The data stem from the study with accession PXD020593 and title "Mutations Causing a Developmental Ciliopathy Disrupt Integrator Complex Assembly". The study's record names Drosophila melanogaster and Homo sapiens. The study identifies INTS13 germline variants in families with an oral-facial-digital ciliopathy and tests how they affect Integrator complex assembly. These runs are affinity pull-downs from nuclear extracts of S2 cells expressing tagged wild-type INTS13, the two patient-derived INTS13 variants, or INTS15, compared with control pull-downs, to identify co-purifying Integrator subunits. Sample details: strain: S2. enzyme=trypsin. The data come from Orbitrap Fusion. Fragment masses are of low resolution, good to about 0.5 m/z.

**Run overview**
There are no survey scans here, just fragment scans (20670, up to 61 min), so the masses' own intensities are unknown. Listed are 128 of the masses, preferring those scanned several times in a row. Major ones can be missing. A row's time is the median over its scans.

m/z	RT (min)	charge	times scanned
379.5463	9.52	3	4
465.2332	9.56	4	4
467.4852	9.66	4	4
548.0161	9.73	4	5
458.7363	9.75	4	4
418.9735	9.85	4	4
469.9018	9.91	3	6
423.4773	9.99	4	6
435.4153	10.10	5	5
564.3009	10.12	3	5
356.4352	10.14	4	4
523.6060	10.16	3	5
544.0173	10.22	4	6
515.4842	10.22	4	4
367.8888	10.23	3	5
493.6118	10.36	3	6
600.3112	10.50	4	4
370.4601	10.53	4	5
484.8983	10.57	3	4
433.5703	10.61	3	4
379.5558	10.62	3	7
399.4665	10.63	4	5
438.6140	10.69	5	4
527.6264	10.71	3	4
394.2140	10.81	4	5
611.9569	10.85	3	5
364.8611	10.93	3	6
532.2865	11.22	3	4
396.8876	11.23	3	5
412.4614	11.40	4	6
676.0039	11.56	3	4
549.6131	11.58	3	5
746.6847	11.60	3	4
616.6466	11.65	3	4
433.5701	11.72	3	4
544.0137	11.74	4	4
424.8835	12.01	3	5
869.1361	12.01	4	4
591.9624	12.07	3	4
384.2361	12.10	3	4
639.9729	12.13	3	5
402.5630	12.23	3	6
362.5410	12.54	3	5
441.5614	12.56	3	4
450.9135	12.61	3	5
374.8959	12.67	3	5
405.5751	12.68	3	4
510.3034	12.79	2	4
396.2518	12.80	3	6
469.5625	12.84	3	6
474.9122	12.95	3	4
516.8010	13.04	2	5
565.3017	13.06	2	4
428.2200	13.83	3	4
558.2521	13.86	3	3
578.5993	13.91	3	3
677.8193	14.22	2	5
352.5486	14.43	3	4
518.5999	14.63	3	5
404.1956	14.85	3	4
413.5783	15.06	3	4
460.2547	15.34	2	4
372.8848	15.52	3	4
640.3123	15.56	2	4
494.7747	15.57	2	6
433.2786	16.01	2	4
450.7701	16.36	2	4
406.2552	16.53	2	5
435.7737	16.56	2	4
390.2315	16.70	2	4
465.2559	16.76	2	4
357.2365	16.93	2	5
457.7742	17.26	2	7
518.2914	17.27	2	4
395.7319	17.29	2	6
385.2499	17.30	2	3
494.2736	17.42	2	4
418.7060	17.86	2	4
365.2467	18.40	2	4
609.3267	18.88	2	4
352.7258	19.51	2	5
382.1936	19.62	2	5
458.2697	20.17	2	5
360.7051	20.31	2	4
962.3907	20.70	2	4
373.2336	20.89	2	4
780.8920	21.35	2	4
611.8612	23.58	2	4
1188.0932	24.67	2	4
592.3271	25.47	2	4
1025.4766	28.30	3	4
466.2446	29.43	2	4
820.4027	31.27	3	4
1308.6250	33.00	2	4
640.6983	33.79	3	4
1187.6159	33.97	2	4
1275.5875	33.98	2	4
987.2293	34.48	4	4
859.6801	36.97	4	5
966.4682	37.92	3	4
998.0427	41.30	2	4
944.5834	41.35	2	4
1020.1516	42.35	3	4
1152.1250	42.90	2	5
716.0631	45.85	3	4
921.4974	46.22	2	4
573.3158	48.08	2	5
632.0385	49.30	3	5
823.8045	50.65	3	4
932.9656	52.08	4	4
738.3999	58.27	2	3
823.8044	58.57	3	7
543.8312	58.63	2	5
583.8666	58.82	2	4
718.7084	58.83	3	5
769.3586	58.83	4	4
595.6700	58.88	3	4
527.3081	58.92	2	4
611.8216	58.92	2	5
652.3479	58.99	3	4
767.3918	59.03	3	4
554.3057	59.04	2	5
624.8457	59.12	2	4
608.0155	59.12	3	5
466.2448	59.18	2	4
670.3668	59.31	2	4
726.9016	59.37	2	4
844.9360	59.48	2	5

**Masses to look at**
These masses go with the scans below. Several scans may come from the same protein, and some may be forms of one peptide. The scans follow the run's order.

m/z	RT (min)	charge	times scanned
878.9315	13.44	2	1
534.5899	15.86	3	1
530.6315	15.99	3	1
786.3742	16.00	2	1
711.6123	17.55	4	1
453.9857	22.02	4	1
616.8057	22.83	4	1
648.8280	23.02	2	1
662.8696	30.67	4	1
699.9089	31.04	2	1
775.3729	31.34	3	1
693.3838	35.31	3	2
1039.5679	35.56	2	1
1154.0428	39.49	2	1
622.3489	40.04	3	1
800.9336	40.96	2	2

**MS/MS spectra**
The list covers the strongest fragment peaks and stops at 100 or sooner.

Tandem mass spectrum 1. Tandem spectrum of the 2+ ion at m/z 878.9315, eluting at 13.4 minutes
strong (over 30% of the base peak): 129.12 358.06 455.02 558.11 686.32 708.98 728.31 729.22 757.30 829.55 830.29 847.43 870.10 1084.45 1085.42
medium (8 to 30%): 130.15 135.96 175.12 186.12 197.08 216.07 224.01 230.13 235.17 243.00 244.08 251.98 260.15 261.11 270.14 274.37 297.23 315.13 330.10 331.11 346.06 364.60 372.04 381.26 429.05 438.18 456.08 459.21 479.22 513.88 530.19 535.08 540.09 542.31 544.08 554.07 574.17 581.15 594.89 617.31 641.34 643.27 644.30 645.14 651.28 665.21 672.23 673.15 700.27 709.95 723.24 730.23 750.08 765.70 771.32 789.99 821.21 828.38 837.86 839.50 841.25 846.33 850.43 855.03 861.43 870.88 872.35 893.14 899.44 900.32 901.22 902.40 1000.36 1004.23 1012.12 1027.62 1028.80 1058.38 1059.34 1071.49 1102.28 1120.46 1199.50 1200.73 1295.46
Ions assigned:
ion	m/z
y1 +R	175.12
y3 +GV	331.11
y7	686.32
y8 +A	757.30
y9 +A	828.38
y10 +A	899.44
y13 +GGA	1084.45
y14 +D	1199.50
y16++ +AE	700.27
y19++ +KGD	850.43
b2 +GK	186.12
b3 +G	243.00
b4 +D	358.06
b5 +A	429.05
b6 +E	558.11
b7 +D	673.15
b8 +G	730.23
b12	1000.36
b6-H2O	540.09
b10-NH3	841.25
a4	330.10
a6	530.19
a7	645.14
prec-H2O++	870.10
y10 isotope	900.32
y13 isotope	1085.42
Assignment: GKGDAEDGGAAAAGQVAGVR
Conf.: almost certain

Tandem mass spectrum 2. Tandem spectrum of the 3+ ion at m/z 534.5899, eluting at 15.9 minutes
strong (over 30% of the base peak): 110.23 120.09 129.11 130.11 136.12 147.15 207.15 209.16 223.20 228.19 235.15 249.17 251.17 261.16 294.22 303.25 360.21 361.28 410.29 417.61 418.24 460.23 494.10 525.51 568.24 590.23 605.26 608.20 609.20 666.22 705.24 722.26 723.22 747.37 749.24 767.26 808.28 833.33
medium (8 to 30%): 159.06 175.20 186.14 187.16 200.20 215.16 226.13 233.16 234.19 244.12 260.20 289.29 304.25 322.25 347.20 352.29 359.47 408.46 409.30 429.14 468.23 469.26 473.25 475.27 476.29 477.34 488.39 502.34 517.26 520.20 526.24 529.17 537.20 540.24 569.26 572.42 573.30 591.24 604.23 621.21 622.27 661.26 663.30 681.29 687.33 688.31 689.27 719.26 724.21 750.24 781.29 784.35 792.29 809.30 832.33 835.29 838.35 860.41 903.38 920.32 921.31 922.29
Ions assigned:
ion	m/z
y1 +K	147.15
y2 +F	294.22
y4 +QD	537.20
y5 +A	608.20
y6 +N	722.26
y7 +I	835.29
y7++	418.24
b2 +HI	251.17
b4 +NE	494.10
b6 +DG	666.22
b7 +T	767.26
y1-H2O	129.11
b2-H2O	233.16
b3-H2O	347.20
b4-H2O	476.29
a2	223.20
y3 or y7-H2O++	409.30
Imm-H	110.23
Imm-F	120.09
y6 isotope	723.22
Assignment: HINEDGTINAQDFK
Conf.: almost certain

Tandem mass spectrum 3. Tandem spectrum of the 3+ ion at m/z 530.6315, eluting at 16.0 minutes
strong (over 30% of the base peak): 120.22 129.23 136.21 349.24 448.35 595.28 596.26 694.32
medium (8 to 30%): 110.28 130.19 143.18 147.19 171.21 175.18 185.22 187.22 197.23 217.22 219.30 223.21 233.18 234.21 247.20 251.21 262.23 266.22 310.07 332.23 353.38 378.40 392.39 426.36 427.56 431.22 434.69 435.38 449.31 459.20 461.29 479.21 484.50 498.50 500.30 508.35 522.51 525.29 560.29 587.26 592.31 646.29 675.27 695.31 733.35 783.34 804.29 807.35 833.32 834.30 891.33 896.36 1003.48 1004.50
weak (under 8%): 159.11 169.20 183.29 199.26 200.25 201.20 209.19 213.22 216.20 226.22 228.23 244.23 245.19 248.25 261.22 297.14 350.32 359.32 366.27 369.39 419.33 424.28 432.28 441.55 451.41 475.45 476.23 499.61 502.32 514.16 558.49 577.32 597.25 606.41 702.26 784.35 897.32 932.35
Ions assigned:
ion	m/z
y1 +R	175.18
y2 +S	262.23
y3 +S	349.24
y4 +V	448.35
y5 +F	595.28
y6 +V	694.32
y7 +I	807.35
y9 +PV	1003.48
y9++	502.32
b2 +YS	251.21
b4 +AH	459.20
b5 +K	587.26
b7 +PV	783.34
b7++	392.39
b8 +I	896.36
b9++ +V	498.50
y2-NH3	245.19
y5-H2O	577.32
y4-NH3 or a4	431.22
Imm-F	120.22
Imm-Y	136.21
y3 isotope	350.32
y4 isotope	449.31
y5 isotope	596.26
y6 isotope	695.31
b7 isotope	784.35
b8 isotope	897.32
y9 isotope	1004.50
Assignment: YSAHKPVIVFVSSR
Conf.: almost certain

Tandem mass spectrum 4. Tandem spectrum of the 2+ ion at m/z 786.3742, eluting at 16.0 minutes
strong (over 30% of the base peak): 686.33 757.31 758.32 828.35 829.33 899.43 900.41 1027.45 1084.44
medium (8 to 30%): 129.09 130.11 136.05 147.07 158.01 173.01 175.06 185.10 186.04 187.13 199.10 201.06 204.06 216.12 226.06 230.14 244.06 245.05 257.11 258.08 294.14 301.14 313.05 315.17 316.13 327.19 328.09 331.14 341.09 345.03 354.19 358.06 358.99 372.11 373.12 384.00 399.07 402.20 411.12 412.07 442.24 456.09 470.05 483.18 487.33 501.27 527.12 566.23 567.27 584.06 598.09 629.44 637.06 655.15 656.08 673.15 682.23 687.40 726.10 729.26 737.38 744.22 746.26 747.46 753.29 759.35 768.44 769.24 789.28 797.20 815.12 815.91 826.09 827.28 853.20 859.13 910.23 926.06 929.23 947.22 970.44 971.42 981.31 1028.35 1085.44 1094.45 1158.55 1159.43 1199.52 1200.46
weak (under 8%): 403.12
Relative to scan 1, the neutral mass is about 185.11 Da lighter. Recurring here: that scan's y1, y3, y7, y8, y9, y10, y13 and y14. Moved by the same mass: scan 1's b4 to 173.01 (b2 here), b5 to 244.06 (b3 here), b6 to 373.12 (b4 here).
Ions assigned:
ion	m/z
y1 +R	175.06
y3 +GV	331.14
y4 +A	402.20
y5 +V	501.27
y6 +Q	629.44
y7 +G	686.33
y8 +A	757.31
y9 +A	828.35
y10 +A	899.43
y11 +A	970.44
y12 +G	1027.45
y13 +G	1084.44
y14 +D	1199.52
b2 +GD	173.01
b3 +A	244.06
b4 +E	373.12
b8	673.15
b9 +A	744.22
y1-NH3	158.01
y2-NH3	257.11
y5-H2O	483.18
b3-H2O	226.06
b5-H2O	470.05
b6-H2O	527.12
b7-H2O	584.06
b8-H2O	655.15
b10-H2O	797.20
a4	345.03
y4 isotope	403.12
y7 isotope	687.40
y8 isotope	758.32
y9 isotope	829.33
y10 isotope	900.41
y11 isotope	971.42
y12 isotope	1028.35
y13 isotope	1085.44
y14 isotope	1200.46
Assignment: GDAEDGGAAAAGQVAGVR
Conf.: almost certain

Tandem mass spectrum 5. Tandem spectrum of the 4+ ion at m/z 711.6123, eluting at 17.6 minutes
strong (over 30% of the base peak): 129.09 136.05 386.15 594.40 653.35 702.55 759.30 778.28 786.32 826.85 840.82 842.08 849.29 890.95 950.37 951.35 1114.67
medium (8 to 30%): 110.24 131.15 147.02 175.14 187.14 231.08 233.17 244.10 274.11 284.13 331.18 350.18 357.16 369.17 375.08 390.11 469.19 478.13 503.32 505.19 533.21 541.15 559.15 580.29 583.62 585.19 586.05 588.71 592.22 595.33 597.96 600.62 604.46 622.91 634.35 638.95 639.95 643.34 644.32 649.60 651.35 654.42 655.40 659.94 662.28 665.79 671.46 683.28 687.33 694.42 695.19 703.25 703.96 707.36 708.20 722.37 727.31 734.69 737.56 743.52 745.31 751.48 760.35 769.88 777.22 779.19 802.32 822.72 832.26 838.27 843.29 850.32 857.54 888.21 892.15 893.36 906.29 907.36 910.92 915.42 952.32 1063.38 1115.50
Ions assigned:
ion	m/z
y1 +R	175.14
y3 +VG	331.18
y4 +F	478.13
y5 +N	592.22
y7 +GE	778.28
y8 +A	849.29
y9 +T	950.37
y10 +L	1063.38
y20++	1114.67
y21+++ +K	786.32
b2 +IC[Carbamidomethyl]	274.11
b3 +T	375.08
b12++	722.37
b15++ +SIH	890.95
b15+++	594.40
b6++ or b3-H2O	357.16
prec-H2O++++	707.36
y7 isotope	779.19
y8 isotope	850.32
y9 isotope	951.35
Assignment: IC[Carbamidomethyl]TLKPTEPEHHSIHLTAGENFVGR
Conf.: almost certain

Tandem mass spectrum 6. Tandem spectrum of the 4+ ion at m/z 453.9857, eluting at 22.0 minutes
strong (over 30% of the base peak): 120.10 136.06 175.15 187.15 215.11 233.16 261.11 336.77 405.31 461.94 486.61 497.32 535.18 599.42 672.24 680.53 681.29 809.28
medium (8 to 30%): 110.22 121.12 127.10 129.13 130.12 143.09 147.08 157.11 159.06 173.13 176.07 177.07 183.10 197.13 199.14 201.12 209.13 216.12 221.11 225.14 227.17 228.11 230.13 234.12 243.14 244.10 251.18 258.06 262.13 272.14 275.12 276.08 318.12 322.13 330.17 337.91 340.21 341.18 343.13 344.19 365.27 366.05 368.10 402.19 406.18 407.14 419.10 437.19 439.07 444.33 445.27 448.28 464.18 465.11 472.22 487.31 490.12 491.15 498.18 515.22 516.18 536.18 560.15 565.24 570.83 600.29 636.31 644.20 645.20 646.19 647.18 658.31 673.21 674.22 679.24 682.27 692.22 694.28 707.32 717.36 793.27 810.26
Ions assigned:
ion	m/z
y1 +R	175.15
y2 +T	276.08
y3 +M	407.14
y4 +G	464.18
y5 +A	535.18
y6 +H	672.24
y6++	336.77
y7 +H	809.28
y7++	405.31
y8++ +I	461.94
y9++ +A	497.32
y10++ +F	570.83
y11++ +G	599.42
y12++ +Y	681.29
y13+++ +P	486.61
b2 +EL	243.14
y2-H2O	258.06
a2	215.11
Imm-F	120.10
Imm-Y	136.06
y5 isotope	536.18
y7 isotope	810.26
Assignment: ELLPYGFAIHHAGMTR
Conf.: almost certain

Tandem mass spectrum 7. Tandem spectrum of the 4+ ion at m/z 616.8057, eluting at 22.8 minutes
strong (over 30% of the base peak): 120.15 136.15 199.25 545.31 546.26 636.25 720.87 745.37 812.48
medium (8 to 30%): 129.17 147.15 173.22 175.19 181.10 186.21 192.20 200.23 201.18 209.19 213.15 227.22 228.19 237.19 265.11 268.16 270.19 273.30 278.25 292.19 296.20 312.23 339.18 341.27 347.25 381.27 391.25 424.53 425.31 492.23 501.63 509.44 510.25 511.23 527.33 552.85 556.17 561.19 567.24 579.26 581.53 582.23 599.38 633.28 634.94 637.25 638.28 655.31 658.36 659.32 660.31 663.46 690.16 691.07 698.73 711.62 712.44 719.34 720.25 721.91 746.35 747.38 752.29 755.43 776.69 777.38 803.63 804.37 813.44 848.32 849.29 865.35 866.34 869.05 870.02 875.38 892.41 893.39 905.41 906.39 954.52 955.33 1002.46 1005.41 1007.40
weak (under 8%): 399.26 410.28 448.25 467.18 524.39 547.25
Ions assigned: nothing assigned
Assignment: not identified

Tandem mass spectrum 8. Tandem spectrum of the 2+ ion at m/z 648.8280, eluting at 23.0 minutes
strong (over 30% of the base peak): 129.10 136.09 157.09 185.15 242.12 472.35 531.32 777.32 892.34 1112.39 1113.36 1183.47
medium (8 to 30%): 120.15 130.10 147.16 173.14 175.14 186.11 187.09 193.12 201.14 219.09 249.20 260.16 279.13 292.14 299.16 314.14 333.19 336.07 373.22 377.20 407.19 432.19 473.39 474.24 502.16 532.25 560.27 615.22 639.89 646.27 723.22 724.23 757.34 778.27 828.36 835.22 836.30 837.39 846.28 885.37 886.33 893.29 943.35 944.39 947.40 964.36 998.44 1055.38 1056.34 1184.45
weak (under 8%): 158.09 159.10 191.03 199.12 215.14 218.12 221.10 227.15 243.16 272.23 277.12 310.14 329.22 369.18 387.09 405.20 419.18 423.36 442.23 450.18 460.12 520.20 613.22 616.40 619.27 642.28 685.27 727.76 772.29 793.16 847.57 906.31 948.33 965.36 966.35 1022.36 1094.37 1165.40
Ions assigned:
ion	m/z
y1 +K	147.16
y2 +I	260.16
y3 +I	373.22
y4 +T	474.24
y5 +G	531.32
y6 +D	646.27
y7 +M	777.32
y8 +D	892.34
y9 +Y	1055.38
y10 +G	1112.39
y11 +A	1183.47
b2 +IA	185.15
b3 +G	242.12
b4 +Y	405.20
b5 +D	520.20
y1-H2O	129.10
y10-H2O	1094.37
b4-H2O	387.09
b5-H2O	502.16
b9-H2O	906.31
a2	157.09
a4	377.20
prec-H2O++	639.89
Imm-Y	136.09
y5 isotope	532.25
y7 isotope	778.27
y8 isotope	893.29
y9 isotope	1056.34
y10 isotope	1113.36
y11 isotope	1184.45
Assignment: IAGYDMDGTIIK
Conf.: almost certain

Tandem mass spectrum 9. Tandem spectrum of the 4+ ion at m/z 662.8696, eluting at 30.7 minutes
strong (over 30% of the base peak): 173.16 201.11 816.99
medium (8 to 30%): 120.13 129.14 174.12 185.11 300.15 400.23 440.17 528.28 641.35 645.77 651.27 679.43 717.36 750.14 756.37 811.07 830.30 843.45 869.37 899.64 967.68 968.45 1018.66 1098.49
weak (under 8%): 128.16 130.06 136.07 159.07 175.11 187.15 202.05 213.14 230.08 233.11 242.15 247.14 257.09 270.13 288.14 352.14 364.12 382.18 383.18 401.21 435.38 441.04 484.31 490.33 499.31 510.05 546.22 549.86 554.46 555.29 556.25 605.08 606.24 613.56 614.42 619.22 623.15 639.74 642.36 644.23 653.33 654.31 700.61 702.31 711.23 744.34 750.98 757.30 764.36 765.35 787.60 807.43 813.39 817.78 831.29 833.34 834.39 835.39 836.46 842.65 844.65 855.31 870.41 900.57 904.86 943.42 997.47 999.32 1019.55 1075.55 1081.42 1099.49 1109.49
Ions assigned:
ion	m/z
y4	400.23
y5 +K	528.28
y6 +L	641.35
y7 +D	756.37
y8 +L	869.37
y9 +Q	997.47
y10 +T	1098.49
y14++	807.43
y16++ +LA	899.64
y17++ +H	968.45
y17+++	645.77
y18++ +T	1018.66
y18+++	679.43
y19+++ +L	717.36
y22+++ +SLV	816.99
b2 +TV	201.11
b3 +S	288.14
y4-H2O	382.18
b3-H2O	270.13
a2	173.16
y20+++ or y13++	750.14
y8 isotope	870.41
y10 isotope	1099.49
Assignment: TVSLVLTHLANC[Carbamidomethyl]IQTQLDLKPGAR
Conf.: almost certain

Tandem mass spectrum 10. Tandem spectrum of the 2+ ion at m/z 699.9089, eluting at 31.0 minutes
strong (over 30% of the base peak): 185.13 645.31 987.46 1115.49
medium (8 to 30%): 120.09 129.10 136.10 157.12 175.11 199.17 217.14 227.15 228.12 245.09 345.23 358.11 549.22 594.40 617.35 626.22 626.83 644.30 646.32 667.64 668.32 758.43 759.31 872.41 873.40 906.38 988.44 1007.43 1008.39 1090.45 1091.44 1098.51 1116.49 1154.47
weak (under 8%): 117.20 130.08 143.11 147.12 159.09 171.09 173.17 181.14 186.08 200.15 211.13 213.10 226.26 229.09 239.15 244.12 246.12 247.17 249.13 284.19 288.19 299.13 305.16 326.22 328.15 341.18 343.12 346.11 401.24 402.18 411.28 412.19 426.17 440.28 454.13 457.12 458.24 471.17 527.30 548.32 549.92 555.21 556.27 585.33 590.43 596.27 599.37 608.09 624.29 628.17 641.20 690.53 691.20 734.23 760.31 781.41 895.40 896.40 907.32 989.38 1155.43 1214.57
Ions assigned:
ion	m/z
y1 +R	175.11
y2 +L	288.19
y3 +L	401.24
y4 +F	548.32
y5 +P	645.31
y6 +I	758.43
y7 +N	872.41
y8 +D	987.46
y9 +Q	1115.49
y10 +V	1214.57
b2 +LA	185.13
b3 +V	284.19
b4 +Q	412.19
b5 +D	527.30
b6 +N	641.20
y9-NH3	1098.51
y9-H2O++	549.22
b6-NH3	624.29
a2 or y1-H2O	157.12
Imm-F	120.09
y5 isotope	646.32
y7 isotope	873.40
y8 isotope	988.44
y9 isotope	1116.49
Assignment: LAVQDNIPFLLR
Conf.: almost certain

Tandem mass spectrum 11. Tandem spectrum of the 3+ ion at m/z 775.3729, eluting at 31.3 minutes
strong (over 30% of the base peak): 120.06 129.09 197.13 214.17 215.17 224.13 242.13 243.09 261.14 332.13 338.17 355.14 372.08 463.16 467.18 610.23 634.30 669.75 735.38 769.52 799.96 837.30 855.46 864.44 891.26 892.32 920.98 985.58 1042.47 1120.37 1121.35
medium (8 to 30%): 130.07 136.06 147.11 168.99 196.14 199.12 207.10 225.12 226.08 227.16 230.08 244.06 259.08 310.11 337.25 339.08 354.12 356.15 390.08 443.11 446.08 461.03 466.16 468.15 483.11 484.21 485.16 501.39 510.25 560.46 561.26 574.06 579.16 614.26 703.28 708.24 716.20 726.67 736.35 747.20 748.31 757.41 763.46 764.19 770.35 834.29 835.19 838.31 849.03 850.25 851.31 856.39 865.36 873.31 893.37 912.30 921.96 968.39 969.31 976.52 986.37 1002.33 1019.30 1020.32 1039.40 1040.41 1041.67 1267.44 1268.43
Ions assigned:
ion	m/z
y1 +K	147.11
y2 +N	261.14
y3 +A	332.13
y4 +M	463.16
y5 +F	610.23
y6 +H	747.20
y7 +S	834.29
y8 +G	891.26
y9 +Q	1019.30
y9++	510.25
y10 +T	1120.37
y11 +F	1267.44
y11++	634.30
y12++ +A	669.75
y13++ +M	735.38
y14++ +E	799.96
y15++ +E	864.44
y16++ +L	920.98
y17++ +E	985.58
y18++ +L	1042.47
b2 +QL	242.13
b3 +L	355.14
b4 +E	484.21
b7 +LEE	855.46
y1-H2O	129.09
y2-H2O	243.09
y8-H2O	873.31
b3-NH3	338.17
b4-NH3	467.18
b8-H2O	968.39
b15-H2O++	849.03
a2	214.17
prec-H2O+++	769.52
Imm-F	120.06
b4-NH3 isotope	468.15
y6 isotope	748.31
b7 isotope	856.39
y8 isotope	892.32
b8-H2O isotope	969.31
y9 isotope	1020.32
y10 isotope	1121.35
y11 isotope	1268.43
Assignment: QLLELEEMAFTQGSHFMANK
Conf.: almost certain

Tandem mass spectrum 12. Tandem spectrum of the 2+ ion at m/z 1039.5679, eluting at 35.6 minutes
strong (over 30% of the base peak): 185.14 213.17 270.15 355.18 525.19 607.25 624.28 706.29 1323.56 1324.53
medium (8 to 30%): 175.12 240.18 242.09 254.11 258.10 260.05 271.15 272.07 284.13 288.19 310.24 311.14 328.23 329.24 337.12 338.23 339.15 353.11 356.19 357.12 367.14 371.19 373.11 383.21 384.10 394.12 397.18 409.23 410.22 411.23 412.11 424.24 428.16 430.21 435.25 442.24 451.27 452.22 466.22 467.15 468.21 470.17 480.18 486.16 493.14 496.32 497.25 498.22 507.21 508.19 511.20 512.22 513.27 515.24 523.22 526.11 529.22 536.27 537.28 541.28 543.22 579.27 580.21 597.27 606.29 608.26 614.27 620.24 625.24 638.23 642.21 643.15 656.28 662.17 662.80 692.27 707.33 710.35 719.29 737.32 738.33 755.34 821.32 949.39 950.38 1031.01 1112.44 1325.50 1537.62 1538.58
Ions assigned:
ion	m/z
y1 +R	175.12
y2 +L	288.19
y3 +F	435.25
y4 +T	536.27
y5 +A	607.25
y6 +V	706.29
y7 +D	821.32
y8 +Q	949.39
y9 +Y	1112.44
y11 +PN	1323.56
y13 +TL	1537.62
b2 +LV	213.17
b3 +G	270.15
b4 +L	383.21
b5 +S	470.17
b6 +A	541.28
b7 +T	642.21
b8 +L	755.34
b5-H2O	452.22
b6-H2O	523.22
b7-H2O	624.28
b8-H2O	737.32
a2	185.14
a3	242.09
a4	355.18
a5	442.24
a7	614.27
y4 isotope	537.28
y5 isotope	608.26
b7-H2O isotope	625.24
b7 isotope	643.15
y6 isotope	707.33
b8-H2O isotope	738.33
y8 isotope	950.38
y11 isotope	1324.53
y13 isotope	1538.58
Assignment: LVGLSATLPNYQDVATFLR
Conf.: almost certain

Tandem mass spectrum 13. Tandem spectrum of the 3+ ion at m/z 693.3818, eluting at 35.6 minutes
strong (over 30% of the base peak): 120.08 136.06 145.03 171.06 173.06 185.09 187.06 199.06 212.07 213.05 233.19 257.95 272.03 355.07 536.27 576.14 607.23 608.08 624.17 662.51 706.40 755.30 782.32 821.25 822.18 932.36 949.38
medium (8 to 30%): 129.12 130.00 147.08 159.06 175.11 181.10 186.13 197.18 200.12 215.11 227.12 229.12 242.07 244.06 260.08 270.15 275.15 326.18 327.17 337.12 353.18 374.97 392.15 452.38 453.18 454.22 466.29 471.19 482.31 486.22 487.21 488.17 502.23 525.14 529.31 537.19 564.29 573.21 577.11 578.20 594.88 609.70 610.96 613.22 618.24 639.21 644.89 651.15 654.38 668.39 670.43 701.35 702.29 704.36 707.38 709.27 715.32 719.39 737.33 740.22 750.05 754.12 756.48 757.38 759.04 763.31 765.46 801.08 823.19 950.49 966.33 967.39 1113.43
Same neutral mass as scan 12, at another charge and at about the same time. The peaks in common include scan 12's b2, b8, y1, y4, y5, y6, y7 and y8.
Ions assigned:
ion	m/z
y1 +R	175.11
y4 +TFL	536.27
y5 +A	607.23
y6 +V	706.40
y7 +D	821.25
y8 +Q	949.38
y11++ +PNY	662.51
b2 +LV	213.05
b8	755.30
b10 +PN	966.33
b8-H2O	737.33
a2	185.09
a3	242.07
b3 or y2-H2O	270.15
Imm-F	120.08
Imm-Y	136.06
y4 isotope	537.19
y5 isotope	608.08
y6 isotope	707.38
y7 isotope	822.18
y8 isotope	950.49
Assignment: LVGLSATLPNYQDVATFLR
Conf.: almost certain

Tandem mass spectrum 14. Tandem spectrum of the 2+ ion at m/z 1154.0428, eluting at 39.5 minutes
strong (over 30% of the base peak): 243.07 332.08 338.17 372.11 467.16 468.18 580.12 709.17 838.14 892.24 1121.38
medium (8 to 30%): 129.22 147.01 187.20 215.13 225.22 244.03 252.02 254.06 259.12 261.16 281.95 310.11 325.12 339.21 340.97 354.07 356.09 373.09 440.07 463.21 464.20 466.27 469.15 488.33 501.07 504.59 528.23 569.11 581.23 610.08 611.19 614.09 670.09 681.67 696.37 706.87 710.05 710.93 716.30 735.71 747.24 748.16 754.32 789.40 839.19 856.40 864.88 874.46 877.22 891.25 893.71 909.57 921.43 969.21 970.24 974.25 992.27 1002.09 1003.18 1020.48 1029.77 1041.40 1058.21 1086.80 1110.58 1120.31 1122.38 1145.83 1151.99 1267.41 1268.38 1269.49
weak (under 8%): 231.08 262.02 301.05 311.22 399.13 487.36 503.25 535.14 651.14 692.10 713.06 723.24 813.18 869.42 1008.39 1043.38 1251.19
Against scan 11, the neutral mass is about 17.03 Da lighter. Recurring here: that scan's y2, y3, y4, y5, y6, y8, y10 and y11. Shifted by that mass: that scan's b3 to 338.17, b4 to 467.16, b7 to 838.14.
Ions assigned:
ion	m/z
y1 +K	147.01
y2 +N	261.16
y3 +A	332.08
y4 +M	463.21
y5 +F	610.08
y6 +H	747.24
y8 +GS	891.25
y10 +TQ	1120.31
y11 +F	1267.41
b3 +[Gln->pyro-Glu]-QLL	338.17
b4 +E	467.16
b5 +L	580.12
b6 +E	709.17
b7 +E	838.14
b8 +M	969.21
y2-H2O	243.07
b6-NH3	692.10
a3	310.11
y4 isotope	464.20
b5 isotope	581.23
y5 isotope	611.19
b6 isotope	710.05
b7 isotope	839.19
Assignment: [Gln->pyro-Glu]-QLLELEEMAFTQGSHFMANK
Conf.: almost certain

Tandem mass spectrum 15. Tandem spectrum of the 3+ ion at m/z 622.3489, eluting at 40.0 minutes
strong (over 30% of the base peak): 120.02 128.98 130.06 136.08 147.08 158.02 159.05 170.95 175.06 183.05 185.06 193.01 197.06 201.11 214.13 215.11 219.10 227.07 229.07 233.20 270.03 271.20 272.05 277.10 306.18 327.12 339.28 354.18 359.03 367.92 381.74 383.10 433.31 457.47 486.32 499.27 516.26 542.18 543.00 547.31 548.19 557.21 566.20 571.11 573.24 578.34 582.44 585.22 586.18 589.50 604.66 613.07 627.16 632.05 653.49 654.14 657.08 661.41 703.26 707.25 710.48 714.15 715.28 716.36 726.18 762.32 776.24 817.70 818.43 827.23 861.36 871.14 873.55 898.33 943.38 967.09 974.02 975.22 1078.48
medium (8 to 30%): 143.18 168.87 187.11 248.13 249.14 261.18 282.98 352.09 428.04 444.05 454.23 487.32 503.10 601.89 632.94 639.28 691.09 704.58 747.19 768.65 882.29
Ions assigned:
ion	m/z
y1 +R	175.06
y4 +GFY	542.18
y5 +D	657.08
y6 +G	714.15
y7 +I	827.23
y8 +A	898.33
b2 +LG	170.95
b3 +V	270.03
b7	707.25
b8++ +F	428.04
b12++	604.66
b14++ +DG	691.09
Imm-F	120.02
Imm-Y	136.08
Assignment: LGVPIQVFIAIGDGFYR
Conf.: highly likely

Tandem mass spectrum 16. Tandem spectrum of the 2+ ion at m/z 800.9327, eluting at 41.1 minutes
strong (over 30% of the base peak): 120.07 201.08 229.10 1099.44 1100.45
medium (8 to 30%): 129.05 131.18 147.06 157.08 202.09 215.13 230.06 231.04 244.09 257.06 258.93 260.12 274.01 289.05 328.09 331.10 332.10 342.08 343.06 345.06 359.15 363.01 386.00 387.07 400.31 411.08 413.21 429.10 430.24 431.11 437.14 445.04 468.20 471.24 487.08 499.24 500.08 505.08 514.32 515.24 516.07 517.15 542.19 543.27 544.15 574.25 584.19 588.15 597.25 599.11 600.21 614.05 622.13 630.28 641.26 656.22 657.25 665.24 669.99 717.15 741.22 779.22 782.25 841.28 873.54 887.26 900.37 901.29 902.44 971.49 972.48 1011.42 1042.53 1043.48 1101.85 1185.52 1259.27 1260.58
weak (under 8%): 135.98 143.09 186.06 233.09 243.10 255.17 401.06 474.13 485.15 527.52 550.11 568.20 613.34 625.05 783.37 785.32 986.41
Ions assigned:
ion	m/z
y1 +K	147.06
y2 +L	260.12
y3 +V	359.15
y4 +A	430.24
y5 +L	543.27
y7 +EI	785.32
y8 +D	900.37
y9 +A	971.49
y10 +A	1042.53
y11 +G	1099.44
y11++	550.11
b2 +DI	229.10
b3 +L	342.08
y1-H2O	129.05
y2-NH3	243.10
y4-NH3	413.21
b4-NH3	485.15
a2	201.08
a4	474.13
b6 or y12++	630.28
y5 isotope	544.15
y10 isotope	1043.48
y11 isotope	1100.45
Assignment: DILC[Carbamidomethyl]GAADEILAVLK
Conf.: almost certain

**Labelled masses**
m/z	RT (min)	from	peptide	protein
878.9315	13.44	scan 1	GKGDAEDGGAAAAGQVAGVR	Brr2
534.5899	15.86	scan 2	HINEDGTINAQDFK	Brr2
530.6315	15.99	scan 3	YSAHKPVIVFVSSR	Brr2
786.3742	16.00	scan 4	GDAEDGGAAAAGQVAGVR	Brr2
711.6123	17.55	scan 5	IC[Carbamidomethyl]TLKPTEPEHHSIHLTAGENFVGR	PNKP
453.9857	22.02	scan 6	ELLPYGFAIHHAGMTR	Brr2
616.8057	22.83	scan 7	not assigned	-
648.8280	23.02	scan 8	IAGYDMDGTIIK	PNKP
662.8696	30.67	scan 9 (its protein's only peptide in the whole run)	TVSLVLTHLANC[Carbamidomethyl]IQTQLDLKPGAR	Sry-delta (rests on one peptide)
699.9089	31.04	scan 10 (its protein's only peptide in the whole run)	LAVQDNIPFLLR	ida-RA (rests on one peptide)
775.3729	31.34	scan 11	QLLELEEMAFTQGSHFMANK	Brr2
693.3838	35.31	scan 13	LVGLSATLPNYQDVATFLR	Brr2
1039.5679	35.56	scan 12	LVGLSATLPNYQDVATFLR	Brr2
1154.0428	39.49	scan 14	[Gln->pyro-Glu]-QLLELEEMAFTQGSHFMANK	Brr2
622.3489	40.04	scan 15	LGVPIQVFIAIGDGFYR	PNKP
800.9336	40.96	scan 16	DILC[Carbamidomethyl]GAADEILAVLK	Brr2

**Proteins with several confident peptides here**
- Scans 1, 2, 3, 4, 6, 11, 12, 13, 14 and 16: 8 peptides of U5 small nuclear ribonucleoprotein 200 kDa helicase (Brr2, Q9VUV9). These scans cover residues 130-144, 387-426, 524-537, 648-666, 776-791 and 1552-1565 of its 2142 residues.
- Scans 5, 8 and 15: 3 peptides of RE13646p (PNKP, Q8MZ20). These scans cover residues 22-46, 166-177 and 242-258 of its 523 residues.